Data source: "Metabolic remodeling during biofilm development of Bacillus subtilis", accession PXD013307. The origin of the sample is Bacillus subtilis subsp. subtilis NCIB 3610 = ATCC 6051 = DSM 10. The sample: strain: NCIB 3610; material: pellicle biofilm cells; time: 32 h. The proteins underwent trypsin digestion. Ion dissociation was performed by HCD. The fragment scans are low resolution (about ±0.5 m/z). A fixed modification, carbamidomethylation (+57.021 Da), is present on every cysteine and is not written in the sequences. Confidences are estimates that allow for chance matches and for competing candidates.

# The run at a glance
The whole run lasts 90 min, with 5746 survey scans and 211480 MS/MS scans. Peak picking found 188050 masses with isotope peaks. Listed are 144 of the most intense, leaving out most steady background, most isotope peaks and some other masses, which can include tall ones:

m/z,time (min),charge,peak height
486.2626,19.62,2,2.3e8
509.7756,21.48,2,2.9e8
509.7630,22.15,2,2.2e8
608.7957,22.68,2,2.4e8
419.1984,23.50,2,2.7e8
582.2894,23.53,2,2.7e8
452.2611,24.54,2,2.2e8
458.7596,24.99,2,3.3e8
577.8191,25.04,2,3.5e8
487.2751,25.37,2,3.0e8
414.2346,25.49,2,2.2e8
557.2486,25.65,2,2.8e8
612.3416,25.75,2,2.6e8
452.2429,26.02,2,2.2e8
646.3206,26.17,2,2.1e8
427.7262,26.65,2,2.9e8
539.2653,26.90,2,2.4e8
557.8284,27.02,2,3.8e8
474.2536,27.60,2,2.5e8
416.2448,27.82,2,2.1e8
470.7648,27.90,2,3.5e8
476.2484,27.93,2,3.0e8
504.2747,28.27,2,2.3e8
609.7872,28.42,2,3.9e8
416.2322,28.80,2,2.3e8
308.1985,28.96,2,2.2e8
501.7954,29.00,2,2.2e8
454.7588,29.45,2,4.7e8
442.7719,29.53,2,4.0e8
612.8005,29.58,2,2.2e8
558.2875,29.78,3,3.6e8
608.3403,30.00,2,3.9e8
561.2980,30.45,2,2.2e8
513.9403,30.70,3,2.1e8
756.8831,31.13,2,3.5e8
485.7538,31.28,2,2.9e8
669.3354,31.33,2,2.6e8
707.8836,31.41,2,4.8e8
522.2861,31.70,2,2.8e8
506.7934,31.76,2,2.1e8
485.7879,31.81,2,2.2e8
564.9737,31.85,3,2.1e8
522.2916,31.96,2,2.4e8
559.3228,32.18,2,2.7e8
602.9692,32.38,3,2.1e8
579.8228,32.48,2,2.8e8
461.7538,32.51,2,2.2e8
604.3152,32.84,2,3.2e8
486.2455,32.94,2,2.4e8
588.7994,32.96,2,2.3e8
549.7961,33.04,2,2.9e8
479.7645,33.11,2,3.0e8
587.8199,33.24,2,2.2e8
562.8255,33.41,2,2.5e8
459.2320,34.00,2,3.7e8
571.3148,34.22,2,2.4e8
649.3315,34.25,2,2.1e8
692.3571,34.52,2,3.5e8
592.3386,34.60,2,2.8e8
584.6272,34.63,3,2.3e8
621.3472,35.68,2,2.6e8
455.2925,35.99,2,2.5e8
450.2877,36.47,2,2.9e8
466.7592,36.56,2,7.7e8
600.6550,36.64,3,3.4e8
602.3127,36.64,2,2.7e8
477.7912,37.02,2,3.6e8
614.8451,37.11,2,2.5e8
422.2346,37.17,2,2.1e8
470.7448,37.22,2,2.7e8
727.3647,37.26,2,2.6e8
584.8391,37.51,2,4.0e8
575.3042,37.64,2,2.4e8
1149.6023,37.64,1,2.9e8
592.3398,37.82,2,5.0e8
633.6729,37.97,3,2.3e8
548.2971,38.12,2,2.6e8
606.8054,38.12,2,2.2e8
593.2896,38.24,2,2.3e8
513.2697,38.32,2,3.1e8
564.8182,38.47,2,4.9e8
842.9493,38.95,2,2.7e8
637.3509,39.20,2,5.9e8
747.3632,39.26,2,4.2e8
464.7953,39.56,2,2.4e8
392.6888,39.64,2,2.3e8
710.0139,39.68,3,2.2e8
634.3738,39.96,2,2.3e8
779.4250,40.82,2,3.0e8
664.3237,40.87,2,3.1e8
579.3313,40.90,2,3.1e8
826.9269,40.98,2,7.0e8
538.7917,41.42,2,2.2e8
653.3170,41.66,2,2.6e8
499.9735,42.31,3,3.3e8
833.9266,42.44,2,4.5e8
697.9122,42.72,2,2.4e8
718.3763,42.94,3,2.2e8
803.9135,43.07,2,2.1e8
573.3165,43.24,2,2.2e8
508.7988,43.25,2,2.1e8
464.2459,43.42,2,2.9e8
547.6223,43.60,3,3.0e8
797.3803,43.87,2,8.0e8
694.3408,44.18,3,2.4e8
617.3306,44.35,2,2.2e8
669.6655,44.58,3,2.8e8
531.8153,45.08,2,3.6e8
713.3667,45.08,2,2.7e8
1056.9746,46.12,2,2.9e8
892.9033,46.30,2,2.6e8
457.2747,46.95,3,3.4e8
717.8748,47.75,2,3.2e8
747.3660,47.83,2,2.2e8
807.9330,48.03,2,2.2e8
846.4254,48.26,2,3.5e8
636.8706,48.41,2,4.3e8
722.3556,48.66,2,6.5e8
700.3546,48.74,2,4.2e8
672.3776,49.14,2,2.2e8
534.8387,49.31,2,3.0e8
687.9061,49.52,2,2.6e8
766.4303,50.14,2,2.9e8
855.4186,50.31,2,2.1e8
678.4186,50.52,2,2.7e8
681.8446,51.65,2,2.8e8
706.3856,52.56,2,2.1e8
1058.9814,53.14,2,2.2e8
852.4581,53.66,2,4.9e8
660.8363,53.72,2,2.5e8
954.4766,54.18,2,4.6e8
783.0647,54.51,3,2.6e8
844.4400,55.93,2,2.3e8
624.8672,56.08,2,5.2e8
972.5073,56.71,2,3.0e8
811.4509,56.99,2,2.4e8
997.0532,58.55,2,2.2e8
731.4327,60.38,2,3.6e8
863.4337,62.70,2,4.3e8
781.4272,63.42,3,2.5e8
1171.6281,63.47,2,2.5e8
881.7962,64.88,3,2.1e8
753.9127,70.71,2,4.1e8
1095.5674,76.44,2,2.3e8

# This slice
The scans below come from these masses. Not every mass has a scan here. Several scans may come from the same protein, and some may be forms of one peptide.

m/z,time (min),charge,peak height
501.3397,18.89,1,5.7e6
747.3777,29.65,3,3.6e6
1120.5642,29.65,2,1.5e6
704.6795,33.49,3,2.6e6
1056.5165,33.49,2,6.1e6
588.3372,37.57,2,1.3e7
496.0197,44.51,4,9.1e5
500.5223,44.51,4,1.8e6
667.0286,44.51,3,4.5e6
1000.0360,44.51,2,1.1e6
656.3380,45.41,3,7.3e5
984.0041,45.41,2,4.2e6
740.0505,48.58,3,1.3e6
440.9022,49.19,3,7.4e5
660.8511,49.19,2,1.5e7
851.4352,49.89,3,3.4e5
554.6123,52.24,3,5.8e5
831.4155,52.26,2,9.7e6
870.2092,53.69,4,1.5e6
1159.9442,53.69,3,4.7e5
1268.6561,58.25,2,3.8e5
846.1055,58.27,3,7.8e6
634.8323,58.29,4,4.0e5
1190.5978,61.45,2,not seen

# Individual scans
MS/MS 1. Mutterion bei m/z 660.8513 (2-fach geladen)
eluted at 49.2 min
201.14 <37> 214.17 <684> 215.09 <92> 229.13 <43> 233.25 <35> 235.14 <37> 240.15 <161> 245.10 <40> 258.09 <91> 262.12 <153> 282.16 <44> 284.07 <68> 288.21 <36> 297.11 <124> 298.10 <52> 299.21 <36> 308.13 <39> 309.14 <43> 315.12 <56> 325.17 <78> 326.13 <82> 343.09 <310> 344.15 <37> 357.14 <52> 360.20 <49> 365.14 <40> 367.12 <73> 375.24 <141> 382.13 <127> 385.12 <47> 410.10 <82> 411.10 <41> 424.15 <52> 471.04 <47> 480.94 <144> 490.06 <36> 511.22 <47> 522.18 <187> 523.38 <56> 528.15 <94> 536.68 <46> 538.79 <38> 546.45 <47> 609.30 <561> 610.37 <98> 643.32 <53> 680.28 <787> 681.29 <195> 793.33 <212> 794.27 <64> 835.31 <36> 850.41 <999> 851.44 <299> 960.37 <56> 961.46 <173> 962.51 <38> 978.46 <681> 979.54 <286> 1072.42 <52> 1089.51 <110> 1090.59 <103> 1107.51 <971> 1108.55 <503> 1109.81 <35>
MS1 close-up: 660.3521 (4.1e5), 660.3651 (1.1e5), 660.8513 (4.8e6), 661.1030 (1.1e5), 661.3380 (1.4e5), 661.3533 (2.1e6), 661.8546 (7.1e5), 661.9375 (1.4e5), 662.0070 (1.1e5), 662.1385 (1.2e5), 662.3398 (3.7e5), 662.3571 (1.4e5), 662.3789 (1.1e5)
Interpreted peaks:
214.17  b2
245.10  y2-17
262.12  y2
315.12  a3
325.17  b3-18
326.13  b3-17
343.09  b3
357.14  y3-18
375.24  y3
471.04  b4
480.94  y9-18^2
511.22  b5-17
522.18  y4
528.15  b5
609.30  y5
610.37  y5 iso1
680.28  y6
681.29  y6 iso1
793.33  y7
794.27  y7 iso1
850.41  y8
851.44  y8 iso1
960.37  y9-18
961.46  y9-17
962.51  y9-17 iso1
978.46  y9
979.54  y9 iso1
1089.51  y10-18
1107.51  y10
1108.55  y10 iso1
Possible identities: {"NVEQGLASFLSR": "99%"}

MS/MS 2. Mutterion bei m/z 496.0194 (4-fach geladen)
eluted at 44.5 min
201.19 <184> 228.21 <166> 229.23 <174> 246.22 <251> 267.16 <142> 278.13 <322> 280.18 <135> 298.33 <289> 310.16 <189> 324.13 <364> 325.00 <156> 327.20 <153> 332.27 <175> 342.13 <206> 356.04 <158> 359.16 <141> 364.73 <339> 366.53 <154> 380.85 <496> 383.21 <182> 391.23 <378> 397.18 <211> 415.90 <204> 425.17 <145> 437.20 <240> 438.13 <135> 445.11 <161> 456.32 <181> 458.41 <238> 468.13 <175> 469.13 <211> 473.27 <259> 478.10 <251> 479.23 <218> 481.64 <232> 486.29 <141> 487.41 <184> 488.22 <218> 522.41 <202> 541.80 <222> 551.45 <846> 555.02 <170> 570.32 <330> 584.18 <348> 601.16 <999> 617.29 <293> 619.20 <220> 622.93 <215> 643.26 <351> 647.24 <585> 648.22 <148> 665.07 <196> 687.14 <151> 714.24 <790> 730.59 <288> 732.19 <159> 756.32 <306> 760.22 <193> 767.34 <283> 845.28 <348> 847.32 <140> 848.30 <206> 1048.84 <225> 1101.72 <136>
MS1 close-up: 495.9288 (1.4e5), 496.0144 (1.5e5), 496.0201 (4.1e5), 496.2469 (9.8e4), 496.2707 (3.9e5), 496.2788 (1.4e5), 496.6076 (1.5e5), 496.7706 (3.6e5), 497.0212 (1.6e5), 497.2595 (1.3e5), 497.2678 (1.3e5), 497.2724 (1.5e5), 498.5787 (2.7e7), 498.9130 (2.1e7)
Interpreted peaks:
246.22  y2
324.13  b3
327.20  y7^2
359.16  y3
380.85  b7^2
437.20  b8^2
473.27  y5
551.45  b10^2
555.02  y11^2
570.32  y6
619.20  a6
647.24  b6
648.22  b6 iso1
665.07  b12^2
760.22  b7
767.34  y8
Possible identities: {"DAHADHIILDINT(-18.01)PGGLVK": "90%"}

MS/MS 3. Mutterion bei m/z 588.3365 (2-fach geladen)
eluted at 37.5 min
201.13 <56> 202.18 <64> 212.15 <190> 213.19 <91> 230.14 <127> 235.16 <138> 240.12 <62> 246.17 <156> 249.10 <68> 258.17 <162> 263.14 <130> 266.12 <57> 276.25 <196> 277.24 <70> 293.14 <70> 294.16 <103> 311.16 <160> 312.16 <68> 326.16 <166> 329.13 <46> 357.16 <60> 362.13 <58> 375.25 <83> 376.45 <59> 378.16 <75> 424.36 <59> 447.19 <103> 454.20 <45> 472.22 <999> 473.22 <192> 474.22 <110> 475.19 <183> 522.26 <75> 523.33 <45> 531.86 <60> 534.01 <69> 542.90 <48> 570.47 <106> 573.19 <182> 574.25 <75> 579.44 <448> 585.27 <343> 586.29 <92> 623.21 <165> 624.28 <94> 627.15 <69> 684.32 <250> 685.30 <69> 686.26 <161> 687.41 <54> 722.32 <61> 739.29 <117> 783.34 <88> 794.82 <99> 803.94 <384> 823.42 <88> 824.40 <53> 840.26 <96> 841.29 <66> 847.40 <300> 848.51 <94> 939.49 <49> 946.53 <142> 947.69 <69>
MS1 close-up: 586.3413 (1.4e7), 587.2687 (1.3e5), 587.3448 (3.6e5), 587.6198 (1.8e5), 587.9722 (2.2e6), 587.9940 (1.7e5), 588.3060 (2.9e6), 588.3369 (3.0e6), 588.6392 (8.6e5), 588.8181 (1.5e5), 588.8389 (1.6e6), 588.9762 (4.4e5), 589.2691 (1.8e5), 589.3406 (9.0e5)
Interpreted peaks:
202.18  a2
212.15  b2-18
230.14  b2
258.17  y2-18
276.25  y2
293.14  y5^2
311.16  b3-18
329.13  b3
357.16  y3-18
375.25  y3
424.36  y7^2
454.20  y4-18
472.22  y4
473.22  y4 iso1
475.19  b4-17
573.19  b5-18
579.44  parent-18^2
585.27  y5
586.29  y5 iso1
684.32  y6
685.30  y6 iso1
686.26  b6-18
783.34  b7-18
847.40  y7
848.51  y7 iso1
946.53  y8
947.69  y8 iso1
Possible identities: {"QTVYVIPVEK": "99%"}

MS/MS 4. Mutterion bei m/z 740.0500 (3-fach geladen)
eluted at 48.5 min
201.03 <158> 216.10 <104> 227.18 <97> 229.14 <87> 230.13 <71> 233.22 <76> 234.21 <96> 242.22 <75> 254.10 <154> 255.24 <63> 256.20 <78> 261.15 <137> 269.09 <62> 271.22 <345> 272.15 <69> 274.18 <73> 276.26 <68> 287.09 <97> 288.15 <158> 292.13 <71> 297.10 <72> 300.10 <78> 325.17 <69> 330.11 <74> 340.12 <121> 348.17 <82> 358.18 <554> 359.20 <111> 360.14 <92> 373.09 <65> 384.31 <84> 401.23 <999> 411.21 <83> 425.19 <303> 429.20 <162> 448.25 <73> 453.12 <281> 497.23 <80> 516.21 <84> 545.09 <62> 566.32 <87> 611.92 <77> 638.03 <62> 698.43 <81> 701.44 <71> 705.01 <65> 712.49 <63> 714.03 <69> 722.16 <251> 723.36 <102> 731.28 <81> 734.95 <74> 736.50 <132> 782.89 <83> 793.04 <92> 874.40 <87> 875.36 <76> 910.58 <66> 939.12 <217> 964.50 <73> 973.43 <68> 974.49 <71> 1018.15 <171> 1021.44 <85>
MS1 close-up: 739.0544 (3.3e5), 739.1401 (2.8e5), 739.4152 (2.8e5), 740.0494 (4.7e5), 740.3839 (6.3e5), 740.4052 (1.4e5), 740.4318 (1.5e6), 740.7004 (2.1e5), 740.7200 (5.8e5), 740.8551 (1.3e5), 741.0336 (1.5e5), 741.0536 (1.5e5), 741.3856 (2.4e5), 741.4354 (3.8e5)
Interpreted peaks:
254.10  b3-18
261.15  y3
325.17  b4-18
340.12  y4-18
358.18  y4
359.20  y4 iso1
411.21  y5-18
429.20  y5
736.50  y14^2
793.04  y15^2
874.40  y16^2
973.43  y9
Possible identities: {"ALSAGAYIALQADHIYMAPGGK": "90%"}

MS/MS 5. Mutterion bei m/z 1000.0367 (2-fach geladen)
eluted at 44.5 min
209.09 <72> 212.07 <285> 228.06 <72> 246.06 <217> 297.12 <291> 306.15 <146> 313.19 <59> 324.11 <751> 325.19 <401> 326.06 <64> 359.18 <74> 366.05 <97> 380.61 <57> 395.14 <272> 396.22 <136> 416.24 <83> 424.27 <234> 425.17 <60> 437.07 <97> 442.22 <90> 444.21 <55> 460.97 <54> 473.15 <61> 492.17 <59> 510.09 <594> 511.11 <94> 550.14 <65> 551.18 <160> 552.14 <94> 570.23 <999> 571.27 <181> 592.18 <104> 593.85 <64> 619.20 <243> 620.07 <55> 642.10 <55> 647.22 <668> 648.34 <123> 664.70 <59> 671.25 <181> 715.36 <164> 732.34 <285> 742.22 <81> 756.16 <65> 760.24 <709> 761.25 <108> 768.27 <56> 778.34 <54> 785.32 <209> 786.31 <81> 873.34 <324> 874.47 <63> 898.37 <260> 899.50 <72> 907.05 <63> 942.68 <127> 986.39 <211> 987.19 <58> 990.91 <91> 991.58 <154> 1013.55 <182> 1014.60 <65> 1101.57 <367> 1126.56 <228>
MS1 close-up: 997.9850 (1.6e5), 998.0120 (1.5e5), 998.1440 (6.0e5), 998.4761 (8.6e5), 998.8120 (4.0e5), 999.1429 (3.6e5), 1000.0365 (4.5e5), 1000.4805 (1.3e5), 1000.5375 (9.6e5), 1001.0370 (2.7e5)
Compared with scan 2, this peptide measures about 18.01 Da heavier. Recurring here: that scan's b6, b7, b10^2, b12^2, y2, y3, y5 and y6. Shifted by that mass: scan 2's y8 to 785.32.
Interpreted peaks:
228.06  y2-18
246.06  y2
306.15  b3-18
324.11  b3
359.18  y3
395.14  b4
416.24  y4
473.15  y5
492.17  b5-18
510.09  b5
511.11  b5 iso1
551.18  b10^2
570.23  y6
571.27  y6 iso1
619.20  a6
647.22  b6
648.34  b6 iso1
664.70  b12^2
671.25  y7
715.36  b13^2
732.34  a7
742.22  b7-18
760.24  b7
761.25  b7 iso1
768.27  y8-17
785.32  y8
786.31  y8 iso1
873.34  b8
874.47  b8 iso1
898.37  y9
899.50  y9 iso1
907.05  y17^2
942.68  y18^2
986.39  b9
990.91  parent-18^2
1013.55  y10
1014.60  y10 iso1
1101.57  b10
1126.56  y11
Possible identities: {"DAHADHIILDINTPGGLVK": "99%"}

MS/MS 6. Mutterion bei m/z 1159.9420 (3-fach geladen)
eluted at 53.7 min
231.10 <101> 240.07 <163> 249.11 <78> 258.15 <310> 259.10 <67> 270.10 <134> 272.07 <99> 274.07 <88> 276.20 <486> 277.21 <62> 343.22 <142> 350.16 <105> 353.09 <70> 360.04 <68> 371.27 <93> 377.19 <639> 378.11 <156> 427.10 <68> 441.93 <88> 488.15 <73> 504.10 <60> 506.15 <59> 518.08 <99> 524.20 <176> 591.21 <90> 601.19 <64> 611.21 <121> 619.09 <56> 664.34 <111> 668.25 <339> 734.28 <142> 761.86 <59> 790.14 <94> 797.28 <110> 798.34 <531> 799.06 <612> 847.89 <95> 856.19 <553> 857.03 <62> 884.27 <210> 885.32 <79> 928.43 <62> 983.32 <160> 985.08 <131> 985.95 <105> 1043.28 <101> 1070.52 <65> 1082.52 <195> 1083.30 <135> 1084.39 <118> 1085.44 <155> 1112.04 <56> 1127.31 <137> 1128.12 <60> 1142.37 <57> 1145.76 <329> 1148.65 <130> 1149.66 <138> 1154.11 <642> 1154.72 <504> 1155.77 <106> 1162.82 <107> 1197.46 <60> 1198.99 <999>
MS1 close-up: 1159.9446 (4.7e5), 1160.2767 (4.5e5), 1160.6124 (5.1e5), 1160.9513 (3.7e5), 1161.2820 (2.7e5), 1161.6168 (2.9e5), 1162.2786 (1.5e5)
Interpreted peaks:
270.10  b3
276.20  y2
353.09  b4-18
360.04  y3-17
371.27  b4
377.19  y3
378.11  y3 iso1
506.15  y4-18
524.20  y4
601.19  b6-18
611.21  y5
664.34  b13^2
668.25  y6
797.28  y7
798.34  y14^2
856.19  y15^2
884.27  y8
885.32  y8 iso1
983.32  y9
1082.52  y10
1154.11  parent-18^3
1154.72  y21^2
1197.46  y11
1198.99  y22^2 or b22^2
Possible identities: {"VGITFTPLRPSGTVIIDDERLDVVSEGSFTEK": "99%"}

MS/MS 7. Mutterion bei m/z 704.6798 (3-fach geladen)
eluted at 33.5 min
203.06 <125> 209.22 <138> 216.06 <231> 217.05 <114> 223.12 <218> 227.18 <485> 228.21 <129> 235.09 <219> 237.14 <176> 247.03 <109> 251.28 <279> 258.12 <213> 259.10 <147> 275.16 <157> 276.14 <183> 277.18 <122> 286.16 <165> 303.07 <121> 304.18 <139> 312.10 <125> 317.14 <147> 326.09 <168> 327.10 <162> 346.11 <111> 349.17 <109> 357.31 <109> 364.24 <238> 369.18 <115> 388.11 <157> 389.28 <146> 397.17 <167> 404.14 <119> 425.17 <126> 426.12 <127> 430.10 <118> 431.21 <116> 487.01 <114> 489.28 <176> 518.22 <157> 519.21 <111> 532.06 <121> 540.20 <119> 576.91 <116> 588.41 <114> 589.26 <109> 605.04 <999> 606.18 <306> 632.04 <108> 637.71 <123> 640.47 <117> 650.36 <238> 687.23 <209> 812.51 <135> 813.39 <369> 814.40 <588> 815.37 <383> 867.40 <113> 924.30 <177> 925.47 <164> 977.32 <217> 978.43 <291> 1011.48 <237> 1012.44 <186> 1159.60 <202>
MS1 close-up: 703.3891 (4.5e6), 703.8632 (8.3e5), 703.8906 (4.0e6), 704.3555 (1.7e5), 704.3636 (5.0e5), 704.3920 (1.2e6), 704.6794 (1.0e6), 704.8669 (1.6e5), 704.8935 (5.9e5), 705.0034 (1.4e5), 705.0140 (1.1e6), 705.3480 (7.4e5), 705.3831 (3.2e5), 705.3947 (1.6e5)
Interpreted peaks:
227.18  b2
258.12  y2-18
276.14  y2
404.14  y3
487.01  b9^2
518.22  y4
867.40  y7
924.30  y8
1011.48  y9
1012.44  y9 iso1
Possible identities: {"LILNDSTNTESGYVSNQTR": "90%"}

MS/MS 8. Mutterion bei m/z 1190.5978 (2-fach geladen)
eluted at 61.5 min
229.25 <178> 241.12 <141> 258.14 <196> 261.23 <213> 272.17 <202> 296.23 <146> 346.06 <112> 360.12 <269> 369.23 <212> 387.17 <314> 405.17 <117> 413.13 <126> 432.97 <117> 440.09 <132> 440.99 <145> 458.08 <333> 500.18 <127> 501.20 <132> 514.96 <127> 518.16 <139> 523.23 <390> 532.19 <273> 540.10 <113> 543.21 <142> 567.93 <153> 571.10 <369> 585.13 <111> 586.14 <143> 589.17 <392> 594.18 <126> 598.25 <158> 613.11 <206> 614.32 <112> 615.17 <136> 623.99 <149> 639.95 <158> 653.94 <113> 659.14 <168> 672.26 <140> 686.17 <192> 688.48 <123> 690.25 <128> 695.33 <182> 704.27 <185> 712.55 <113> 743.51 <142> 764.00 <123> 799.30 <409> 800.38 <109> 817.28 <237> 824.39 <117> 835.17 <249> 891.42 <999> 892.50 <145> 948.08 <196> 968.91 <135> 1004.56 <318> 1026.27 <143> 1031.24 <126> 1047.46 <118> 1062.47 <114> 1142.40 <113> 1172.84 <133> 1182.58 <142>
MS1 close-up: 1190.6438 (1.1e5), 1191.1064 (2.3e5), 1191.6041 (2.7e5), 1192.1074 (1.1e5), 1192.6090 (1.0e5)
Interpreted peaks:
261.23  y2
272.17  b3
360.12  y3
369.23  b4-18
387.17  b4
500.18  b5-18
518.16  b5
523.23  y4
571.10  b6-18
589.17  b6
594.18  y5
686.17  b7-18
695.33  y6
704.27  b7
799.30  b8-18
800.38  b8-18 iso1
817.28  b8
891.42  y8
892.50  y8 iso1
1004.56  y9
Possible identities: {"SAIDMADLITESEIPVTAYVNK": "99%"}

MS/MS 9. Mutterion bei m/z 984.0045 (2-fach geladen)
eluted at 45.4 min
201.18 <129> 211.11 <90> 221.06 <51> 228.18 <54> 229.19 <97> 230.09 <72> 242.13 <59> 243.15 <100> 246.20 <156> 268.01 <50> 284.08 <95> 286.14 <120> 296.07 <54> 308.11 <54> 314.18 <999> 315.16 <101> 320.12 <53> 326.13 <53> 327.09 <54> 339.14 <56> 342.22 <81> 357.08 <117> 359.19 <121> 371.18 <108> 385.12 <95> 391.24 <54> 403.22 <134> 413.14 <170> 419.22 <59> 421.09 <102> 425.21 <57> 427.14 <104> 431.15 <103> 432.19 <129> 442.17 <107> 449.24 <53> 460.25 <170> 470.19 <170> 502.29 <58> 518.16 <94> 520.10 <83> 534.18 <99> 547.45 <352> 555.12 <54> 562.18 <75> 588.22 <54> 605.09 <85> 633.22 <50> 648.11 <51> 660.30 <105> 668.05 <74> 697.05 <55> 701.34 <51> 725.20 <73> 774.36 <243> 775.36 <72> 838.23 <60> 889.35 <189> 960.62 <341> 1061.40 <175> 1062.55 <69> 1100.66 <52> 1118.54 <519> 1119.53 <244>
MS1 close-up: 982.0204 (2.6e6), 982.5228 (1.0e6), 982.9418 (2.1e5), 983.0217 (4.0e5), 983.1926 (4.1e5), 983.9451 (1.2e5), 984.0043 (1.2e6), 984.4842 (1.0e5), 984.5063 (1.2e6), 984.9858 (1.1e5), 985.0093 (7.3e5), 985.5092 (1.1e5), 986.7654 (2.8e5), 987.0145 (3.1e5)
Interpreted peaks:
228.18  y2-18
229.19  y2-17
246.20  y2
286.14  a3
296.07  b3-18
314.18  b3
342.22  y3-17
359.19  y3
385.12  a4
413.14  b4
442.17  a5 or y4-18
460.25  y4
470.19  b5
547.45  y5
633.22  b6
660.30  y6
668.05  y13^2
774.36  y7
775.36  y7 iso1
889.35  y8
960.62  y9
1061.40  y10
1062.55  y10 iso1
1100.66  y11-18
1118.54  y11
1119.53  y11 iso1
Possible identities: {"AIEVGYSEGTADNLSTLVK": "99%"}

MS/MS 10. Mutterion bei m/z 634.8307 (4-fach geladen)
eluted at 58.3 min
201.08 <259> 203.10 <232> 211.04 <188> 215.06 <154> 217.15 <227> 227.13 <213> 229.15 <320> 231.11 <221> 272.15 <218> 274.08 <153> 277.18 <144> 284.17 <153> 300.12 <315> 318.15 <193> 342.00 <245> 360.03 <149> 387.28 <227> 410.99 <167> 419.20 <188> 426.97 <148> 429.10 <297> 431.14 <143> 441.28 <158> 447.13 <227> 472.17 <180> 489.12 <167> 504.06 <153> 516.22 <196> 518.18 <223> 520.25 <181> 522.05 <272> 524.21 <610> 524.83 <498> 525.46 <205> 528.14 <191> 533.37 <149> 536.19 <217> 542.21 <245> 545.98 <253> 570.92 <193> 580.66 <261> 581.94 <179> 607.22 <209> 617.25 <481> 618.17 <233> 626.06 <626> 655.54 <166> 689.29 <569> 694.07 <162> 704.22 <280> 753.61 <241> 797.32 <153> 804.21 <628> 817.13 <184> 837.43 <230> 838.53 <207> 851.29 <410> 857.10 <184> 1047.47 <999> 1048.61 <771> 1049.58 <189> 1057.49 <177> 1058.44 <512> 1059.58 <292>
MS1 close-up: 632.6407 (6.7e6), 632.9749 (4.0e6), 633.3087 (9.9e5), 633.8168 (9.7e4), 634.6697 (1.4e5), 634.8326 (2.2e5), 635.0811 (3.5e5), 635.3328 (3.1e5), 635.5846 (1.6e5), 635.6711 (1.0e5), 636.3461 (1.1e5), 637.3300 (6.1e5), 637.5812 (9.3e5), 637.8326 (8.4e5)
Relative to scan 8, the neutral mass is about 156.11 Da heavier. Shared peaks include that scan's b3, b4, b5 and b7. Moved by the same mass: scan 8's y3 to 516.22 (y4 here), y6 to 851.29 (y7 here), y8 to 1047.47 (y9 here).
Interpreted peaks:
272.15  b3
387.28  b4
516.22  y4
518.18  b5
524.21  y9^2
580.66  b11^2 or y10^2
689.29  y12^2 or b13^2
704.22  b7
753.61  y13^2
804.21  y14^2
817.13  b8 or y22^3
851.29  y7
1047.47  y9
1048.61  y9 iso1
Possible identities: {"SAIDMADLITESEIPVTAYVNKR": "99%"}

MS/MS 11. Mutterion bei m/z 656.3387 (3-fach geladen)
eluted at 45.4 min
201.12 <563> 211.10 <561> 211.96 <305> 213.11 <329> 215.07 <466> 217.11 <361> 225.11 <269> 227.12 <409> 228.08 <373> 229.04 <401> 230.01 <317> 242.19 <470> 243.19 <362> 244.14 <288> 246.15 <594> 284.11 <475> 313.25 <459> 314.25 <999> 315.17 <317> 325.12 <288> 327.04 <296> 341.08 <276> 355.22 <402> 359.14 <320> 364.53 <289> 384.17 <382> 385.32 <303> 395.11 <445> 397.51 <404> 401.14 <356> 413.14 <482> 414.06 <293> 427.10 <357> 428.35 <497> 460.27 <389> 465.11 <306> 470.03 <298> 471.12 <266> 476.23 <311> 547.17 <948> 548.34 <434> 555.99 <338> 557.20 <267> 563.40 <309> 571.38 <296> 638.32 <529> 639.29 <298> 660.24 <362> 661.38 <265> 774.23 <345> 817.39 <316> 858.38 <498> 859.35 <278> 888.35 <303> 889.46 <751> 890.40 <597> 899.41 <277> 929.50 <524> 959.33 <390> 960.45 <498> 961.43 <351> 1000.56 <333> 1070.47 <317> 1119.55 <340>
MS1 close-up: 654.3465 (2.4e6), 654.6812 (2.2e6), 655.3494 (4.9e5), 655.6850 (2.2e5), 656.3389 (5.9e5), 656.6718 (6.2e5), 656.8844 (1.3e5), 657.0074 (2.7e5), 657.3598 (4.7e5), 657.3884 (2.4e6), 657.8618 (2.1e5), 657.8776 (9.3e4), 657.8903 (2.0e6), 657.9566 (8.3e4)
The same neutral mass as scan 9, in a different charge state and at about the same time. Shared peaks include that scan's b4, y2, y3, y4, y5, y8 and y9.
Interpreted peaks:
246.15  y2
359.14  y3
413.14  b4
460.27  y4
547.17  y5
548.34  y5 iso1
889.46  y8
960.45  y9
961.43  y9 iso1
Possible identities: {"AIEVGYSEGTADNLSTLVK": "99%"}

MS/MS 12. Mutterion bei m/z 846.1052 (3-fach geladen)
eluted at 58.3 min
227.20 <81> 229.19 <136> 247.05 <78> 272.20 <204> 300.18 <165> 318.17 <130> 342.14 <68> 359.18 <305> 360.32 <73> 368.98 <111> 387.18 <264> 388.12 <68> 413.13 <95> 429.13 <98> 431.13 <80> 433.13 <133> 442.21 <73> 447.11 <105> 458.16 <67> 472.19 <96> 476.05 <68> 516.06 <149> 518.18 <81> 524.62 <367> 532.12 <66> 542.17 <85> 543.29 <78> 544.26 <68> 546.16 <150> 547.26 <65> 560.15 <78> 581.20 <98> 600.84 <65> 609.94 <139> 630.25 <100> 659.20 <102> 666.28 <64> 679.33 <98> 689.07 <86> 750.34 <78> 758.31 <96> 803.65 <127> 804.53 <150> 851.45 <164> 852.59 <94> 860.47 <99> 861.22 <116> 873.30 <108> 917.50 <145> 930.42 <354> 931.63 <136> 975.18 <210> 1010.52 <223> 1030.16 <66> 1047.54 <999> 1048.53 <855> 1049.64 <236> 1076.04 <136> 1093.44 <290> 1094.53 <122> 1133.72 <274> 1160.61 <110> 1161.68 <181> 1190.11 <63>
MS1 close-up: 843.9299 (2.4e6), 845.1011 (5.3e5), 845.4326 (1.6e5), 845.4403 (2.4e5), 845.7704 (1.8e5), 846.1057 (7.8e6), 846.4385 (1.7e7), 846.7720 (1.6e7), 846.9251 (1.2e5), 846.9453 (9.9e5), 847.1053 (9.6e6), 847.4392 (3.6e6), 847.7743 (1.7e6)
Same neutral mass as scan 10, in a different charge state and at about the same time. Shared peaks include that scan's b3, b4, b5, y7, y9 and y9^2.
Interpreted peaks:
272.20  b3
359.18  a4
387.18  b4
388.12  b4 iso1
518.18  b5
524.62  y9^2
679.33  y5
689.07  y12^2 or b13^2
750.34  y6
851.45  y7
852.59  y7 iso1
860.47  y15^2
917.50  y16^2
930.42  b9
1010.52  y18^2
1047.54  y9
1076.04  y19^2
1160.61  y10
1190.11  y21^2
Possible identities: {"SAIDMADLITESEIPVTAYVNKR": "99%"}

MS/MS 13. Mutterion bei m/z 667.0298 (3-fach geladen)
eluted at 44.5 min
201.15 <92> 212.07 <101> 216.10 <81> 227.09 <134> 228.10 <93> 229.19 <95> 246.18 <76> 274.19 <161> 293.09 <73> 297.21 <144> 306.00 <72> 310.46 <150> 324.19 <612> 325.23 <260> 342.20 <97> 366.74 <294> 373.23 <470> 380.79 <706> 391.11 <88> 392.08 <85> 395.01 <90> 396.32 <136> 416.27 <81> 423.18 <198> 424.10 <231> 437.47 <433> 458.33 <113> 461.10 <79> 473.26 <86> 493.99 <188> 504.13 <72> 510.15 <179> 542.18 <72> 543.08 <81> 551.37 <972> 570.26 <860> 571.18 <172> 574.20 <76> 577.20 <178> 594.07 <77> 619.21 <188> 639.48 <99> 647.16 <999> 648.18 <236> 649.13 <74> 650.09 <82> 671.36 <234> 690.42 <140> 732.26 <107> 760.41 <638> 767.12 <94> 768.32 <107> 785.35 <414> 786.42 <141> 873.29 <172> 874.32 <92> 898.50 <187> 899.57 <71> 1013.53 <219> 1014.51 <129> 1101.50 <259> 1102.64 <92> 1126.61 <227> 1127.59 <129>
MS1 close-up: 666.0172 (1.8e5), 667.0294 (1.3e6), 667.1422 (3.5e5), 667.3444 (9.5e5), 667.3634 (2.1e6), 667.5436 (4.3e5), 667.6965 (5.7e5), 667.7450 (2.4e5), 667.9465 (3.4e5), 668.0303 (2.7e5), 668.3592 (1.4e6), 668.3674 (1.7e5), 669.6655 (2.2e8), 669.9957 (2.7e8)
Same neutral mass as scan 5, in a different charge state and at about the same time. Recurring here: scan 5's y4, y5, y6, y7, y8, y9, y10 and y11.
Interpreted peaks:
246.18  y2
306.00  b3-18
324.19  b3 or b6^2
342.20  y3-17
380.79  b7^2
395.01  b4
416.27  y4
437.47  b8^2
473.26  y5
493.99  b9^2
510.15  b5
542.18  b10-18^2
551.37  b10^2
570.26  y6
571.18  y6 iso1
619.21  a6
647.16  b6
648.18  b6 iso1
671.36  y7
732.26  a7
760.41  b7
785.35  y8
786.42  y8 iso1
873.29  b8
874.32  b8 iso1
898.50  y9
899.57  y9 iso1
1013.53  y10
1014.51  y10 iso1
1101.50  b10
1102.64  b10 iso1
1126.61  y11
1127.59  y11 iso1
Possible identities: {"DAHADHIILDINTPGGLVK": "90%"}

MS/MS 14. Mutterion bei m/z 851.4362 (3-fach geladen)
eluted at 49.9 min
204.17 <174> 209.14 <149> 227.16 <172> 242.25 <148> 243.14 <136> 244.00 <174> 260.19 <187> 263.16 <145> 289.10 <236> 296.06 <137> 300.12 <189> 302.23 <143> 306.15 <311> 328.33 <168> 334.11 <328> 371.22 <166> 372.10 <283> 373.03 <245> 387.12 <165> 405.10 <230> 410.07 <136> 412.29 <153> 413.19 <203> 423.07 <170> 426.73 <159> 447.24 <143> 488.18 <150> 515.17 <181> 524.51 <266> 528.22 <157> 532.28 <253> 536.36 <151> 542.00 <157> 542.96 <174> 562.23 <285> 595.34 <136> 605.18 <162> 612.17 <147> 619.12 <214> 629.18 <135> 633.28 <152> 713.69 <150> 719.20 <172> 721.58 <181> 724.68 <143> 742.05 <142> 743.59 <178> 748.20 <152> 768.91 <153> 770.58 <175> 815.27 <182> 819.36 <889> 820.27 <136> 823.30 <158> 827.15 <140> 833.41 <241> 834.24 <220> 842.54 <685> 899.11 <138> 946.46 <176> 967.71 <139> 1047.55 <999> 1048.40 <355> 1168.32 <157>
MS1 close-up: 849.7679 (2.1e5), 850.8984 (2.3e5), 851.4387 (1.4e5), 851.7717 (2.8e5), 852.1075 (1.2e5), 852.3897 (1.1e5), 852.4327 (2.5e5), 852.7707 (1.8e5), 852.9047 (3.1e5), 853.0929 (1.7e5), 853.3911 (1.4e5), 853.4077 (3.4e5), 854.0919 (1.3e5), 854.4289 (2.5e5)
Interpreted peaks:
387.12  b4
524.51  y9^2 or b10^2
605.18  b6
833.41  b8
842.54  b16-18^2
946.46  b9
1047.55  y9 or b10
Possible identities: {"SAIDM(+15.99)ADLITESEIPVTAYVNKR": "90%"}

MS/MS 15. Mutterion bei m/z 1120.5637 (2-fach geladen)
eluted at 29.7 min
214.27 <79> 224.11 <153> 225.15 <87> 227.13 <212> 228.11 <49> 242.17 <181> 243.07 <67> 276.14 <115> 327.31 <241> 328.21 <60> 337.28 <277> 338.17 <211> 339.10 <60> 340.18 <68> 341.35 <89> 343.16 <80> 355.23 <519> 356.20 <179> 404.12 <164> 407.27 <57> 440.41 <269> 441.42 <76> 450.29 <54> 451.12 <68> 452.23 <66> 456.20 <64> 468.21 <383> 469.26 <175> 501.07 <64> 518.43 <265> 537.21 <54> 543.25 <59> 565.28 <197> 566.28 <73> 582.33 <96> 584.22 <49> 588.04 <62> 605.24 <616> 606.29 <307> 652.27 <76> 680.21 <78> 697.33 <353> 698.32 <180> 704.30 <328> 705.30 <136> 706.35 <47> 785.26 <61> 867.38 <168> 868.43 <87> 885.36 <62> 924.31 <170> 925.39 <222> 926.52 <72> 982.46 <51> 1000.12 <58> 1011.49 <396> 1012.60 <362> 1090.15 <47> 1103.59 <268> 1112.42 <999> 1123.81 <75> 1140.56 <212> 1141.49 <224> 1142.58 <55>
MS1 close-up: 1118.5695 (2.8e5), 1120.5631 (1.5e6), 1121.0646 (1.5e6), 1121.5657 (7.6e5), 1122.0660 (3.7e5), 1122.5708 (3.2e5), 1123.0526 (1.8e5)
Against scan 7, the neutral mass is about 128.10 Da heavier. Recurring here: that scan's y2, y3, y7, y8 and y9. Shifted by that mass: scan 7's b2 to 355.23 (b3 here).
Interpreted peaks:
214.27  a2
224.11  b2-18
242.17  b2
276.14  y2
327.31  a3
337.28  b3-18
355.23  b3
356.20  b3 iso1
404.12  y3
440.41  a4
450.29  b4-18
468.21  b4
565.28  b5-17
566.28  b5-17 iso1
582.33  b5
605.24  y5
606.29  y5 iso1
680.21  b6-17
697.33  b6
698.32  b6 iso1
704.30  y6
705.30  y6 iso1
867.38  y7
885.36  b8
924.31  y8
982.46  b9-17
1000.12  y18^2
1011.49  y9
1112.42  parent-17^2
1140.56  y10
Possible identities: {"KLILNDSTNTESGYVSNQTR": "99%"}

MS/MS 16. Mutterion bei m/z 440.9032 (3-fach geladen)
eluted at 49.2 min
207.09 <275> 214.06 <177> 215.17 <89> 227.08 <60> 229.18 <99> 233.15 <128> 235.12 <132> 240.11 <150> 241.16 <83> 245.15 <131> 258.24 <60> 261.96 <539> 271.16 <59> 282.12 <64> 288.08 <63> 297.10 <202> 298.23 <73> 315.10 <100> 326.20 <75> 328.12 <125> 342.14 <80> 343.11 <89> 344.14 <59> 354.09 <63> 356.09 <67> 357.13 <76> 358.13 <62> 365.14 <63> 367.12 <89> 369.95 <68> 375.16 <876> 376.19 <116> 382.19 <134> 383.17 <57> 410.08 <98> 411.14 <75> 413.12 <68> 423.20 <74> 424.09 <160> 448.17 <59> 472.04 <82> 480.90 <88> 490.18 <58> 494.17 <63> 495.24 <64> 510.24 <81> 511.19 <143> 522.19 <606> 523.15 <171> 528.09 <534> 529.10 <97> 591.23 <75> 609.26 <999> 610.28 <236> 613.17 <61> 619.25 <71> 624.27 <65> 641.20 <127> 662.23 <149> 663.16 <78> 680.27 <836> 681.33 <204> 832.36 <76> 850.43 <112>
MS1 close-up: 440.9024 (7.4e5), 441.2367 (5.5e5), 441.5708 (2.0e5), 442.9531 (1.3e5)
Same neutral mass as scan 1, in a different charge state and at about the same time. Recurring here: scan 1's b3, b5, y2, y3, y4, y5, y6 and y8.
Interpreted peaks:
214.06  b2
261.96  y2
315.10  a3
343.11  b3
375.16  y3
376.19  y3 iso1
510.24  b5-18
522.19  y4
523.15  y4 iso1
528.09  b5
529.10  b5 iso1
591.23  y5-18
609.26  y5
610.28  y5 iso1
641.20  b6
662.23  y6-18
663.16  y6-18 iso1
680.27  y6
681.33  y6 iso1
832.36  y8-18
850.43  y8
Possible identities: {"NVEQGLASFLSR": "99%"}

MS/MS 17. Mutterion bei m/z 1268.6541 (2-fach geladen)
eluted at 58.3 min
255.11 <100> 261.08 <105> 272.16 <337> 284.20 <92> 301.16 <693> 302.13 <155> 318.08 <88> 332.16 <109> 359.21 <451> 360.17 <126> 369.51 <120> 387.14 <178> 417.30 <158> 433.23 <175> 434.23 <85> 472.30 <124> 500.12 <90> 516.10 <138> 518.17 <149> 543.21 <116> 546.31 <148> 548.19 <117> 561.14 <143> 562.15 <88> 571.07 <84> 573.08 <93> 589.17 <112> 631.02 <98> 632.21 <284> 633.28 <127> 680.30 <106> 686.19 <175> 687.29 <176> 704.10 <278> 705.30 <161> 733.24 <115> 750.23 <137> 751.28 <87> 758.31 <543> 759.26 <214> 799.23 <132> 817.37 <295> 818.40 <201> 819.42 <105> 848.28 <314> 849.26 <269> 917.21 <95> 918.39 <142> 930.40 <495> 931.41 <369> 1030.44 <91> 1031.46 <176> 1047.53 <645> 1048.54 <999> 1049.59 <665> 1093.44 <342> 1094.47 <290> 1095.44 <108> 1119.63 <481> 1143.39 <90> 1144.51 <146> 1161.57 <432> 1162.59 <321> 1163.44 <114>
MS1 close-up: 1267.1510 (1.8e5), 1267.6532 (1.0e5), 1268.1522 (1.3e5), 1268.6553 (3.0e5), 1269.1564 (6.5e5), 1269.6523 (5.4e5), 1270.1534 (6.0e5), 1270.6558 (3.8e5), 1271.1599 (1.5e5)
The same neutral mass as scan 10, at another charge and at about the same time. The peaks in common include scan 10's b3, b4, b5, b7 and y9.
Interpreted peaks:
272.16  b3
387.14  b4
417.30  y3
500.12  b5-18
518.17  b5
561.14  a6
589.17  b6
686.19  b7-18
704.10  b7
705.30  b7 iso1
799.23  b8-18
817.37  b8
818.40  b8 iso1
917.21  y16^2
930.40  b9
931.41  b9 iso1
1031.46  b10
1047.53  y9
Possible identities: {"SAIDMADLITESEIPVTAYVNKR": "99%"}

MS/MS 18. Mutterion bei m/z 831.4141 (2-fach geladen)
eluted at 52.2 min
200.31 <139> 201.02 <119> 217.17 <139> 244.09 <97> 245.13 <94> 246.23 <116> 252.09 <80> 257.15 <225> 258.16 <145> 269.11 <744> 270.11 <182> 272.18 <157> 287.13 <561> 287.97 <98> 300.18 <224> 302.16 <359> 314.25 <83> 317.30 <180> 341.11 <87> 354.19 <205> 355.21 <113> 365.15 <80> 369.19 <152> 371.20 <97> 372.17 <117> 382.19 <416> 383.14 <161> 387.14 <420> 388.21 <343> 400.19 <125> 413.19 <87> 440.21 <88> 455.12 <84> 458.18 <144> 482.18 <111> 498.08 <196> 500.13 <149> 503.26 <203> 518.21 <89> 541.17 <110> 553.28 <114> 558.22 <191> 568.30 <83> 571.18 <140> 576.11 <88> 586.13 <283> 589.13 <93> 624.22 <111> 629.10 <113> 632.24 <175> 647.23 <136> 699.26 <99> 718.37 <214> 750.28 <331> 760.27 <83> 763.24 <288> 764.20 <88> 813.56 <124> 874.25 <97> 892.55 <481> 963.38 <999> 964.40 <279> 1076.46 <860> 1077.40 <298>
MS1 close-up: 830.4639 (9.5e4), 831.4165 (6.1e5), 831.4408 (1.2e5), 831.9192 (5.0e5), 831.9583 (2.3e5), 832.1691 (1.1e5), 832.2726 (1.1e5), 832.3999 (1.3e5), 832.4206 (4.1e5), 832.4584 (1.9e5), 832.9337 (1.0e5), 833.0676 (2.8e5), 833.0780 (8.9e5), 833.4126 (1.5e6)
Interpreted peaks:
246.23  y2
269.11  b3-18
287.13  b3
300.18  y3-17
317.30  y3
371.20  y4-17
372.17  a4
382.19  b4-18 or y7^2
388.21  y4
400.19  b4
482.18  y9^2
503.26  y5
558.22  a5
568.30  b5-18
586.13  b5
632.24  y6
699.26  b6
763.24  y7
764.20  y7 iso1
892.55  y8
963.38  y9
964.40  y9 iso1
1076.46  y10
1077.40  y10 iso1
Possible identities: {"AQSLWLAEMEDAAVK": "99%"}

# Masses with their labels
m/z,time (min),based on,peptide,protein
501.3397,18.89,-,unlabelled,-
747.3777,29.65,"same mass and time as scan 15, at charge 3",KLILNDSTNTESGYVSNQTR,nfeD1
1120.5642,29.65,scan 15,KLILNDSTNTESGYVSNQTR,nfeD1
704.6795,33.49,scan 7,LILNDSTNTESGYVSNQTR,nfeD1
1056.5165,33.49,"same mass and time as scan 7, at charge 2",LILNDSTNTESGYVSNQTR,nfeD1
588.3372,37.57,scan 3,QTVYVIPVEK,nfeD1
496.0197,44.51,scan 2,DAHADHIILDINT(-18.01)PGGLVK,nfeD1
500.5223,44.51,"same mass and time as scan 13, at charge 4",DAHADHIILDINTPGGLVK,nfeD1
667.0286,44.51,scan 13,DAHADHIILDINTPGGLVK,nfeD1
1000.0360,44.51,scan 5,DAHADHIILDINTPGGLVK,nfeD1
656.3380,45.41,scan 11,AIEVGYSEGTADNLSTLVK,nfeD1
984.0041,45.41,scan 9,AIEVGYSEGTADNLSTLVK,nfeD1
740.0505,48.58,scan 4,ALSAGAYIALQADHIYMAPGGK,nfeD1
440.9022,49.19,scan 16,NVEQGLASFLSR,nfeD1
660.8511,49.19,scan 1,NVEQGLASFLSR,nfeD1
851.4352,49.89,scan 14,SAIDM(+15.99)ADLITESEIPVTAYVNKR,nfeD1
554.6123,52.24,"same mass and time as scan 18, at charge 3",AQSLWLAEMEDAAVK,nfeD1
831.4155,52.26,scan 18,AQSLWLAEMEDAAVK,nfeD1
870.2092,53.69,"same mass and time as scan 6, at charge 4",VGITFTPLRPSGTVIIDDERLDVVSEGSFTEK,nfeD1
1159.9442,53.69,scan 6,VGITFTPLRPSGTVIIDDERLDVVSEGSFTEK,nfeD1
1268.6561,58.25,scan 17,SAIDMADLITESEIPVTAYVNKR,nfeD1
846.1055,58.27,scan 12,SAIDMADLITESEIPVTAYVNKR,nfeD1
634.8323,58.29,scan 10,SAIDMADLITESEIPVTAYVNKR,nfeD1
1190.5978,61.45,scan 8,SAIDMADLITESEIPVTAYVNK,nfeD1

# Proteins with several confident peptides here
- Scans 1, 2, 3, 4, 5, 6, 7, 8, 9, 10, 11, 12, 13, 14, 15, 16, 17 and 18: 11 peptides of Membrane protein NfeD1b (nfeD1, P54465). These scans cover residues 31-52, 59-122, 140-154, 190-208, 361-380 and 387-418 of its 437 residues.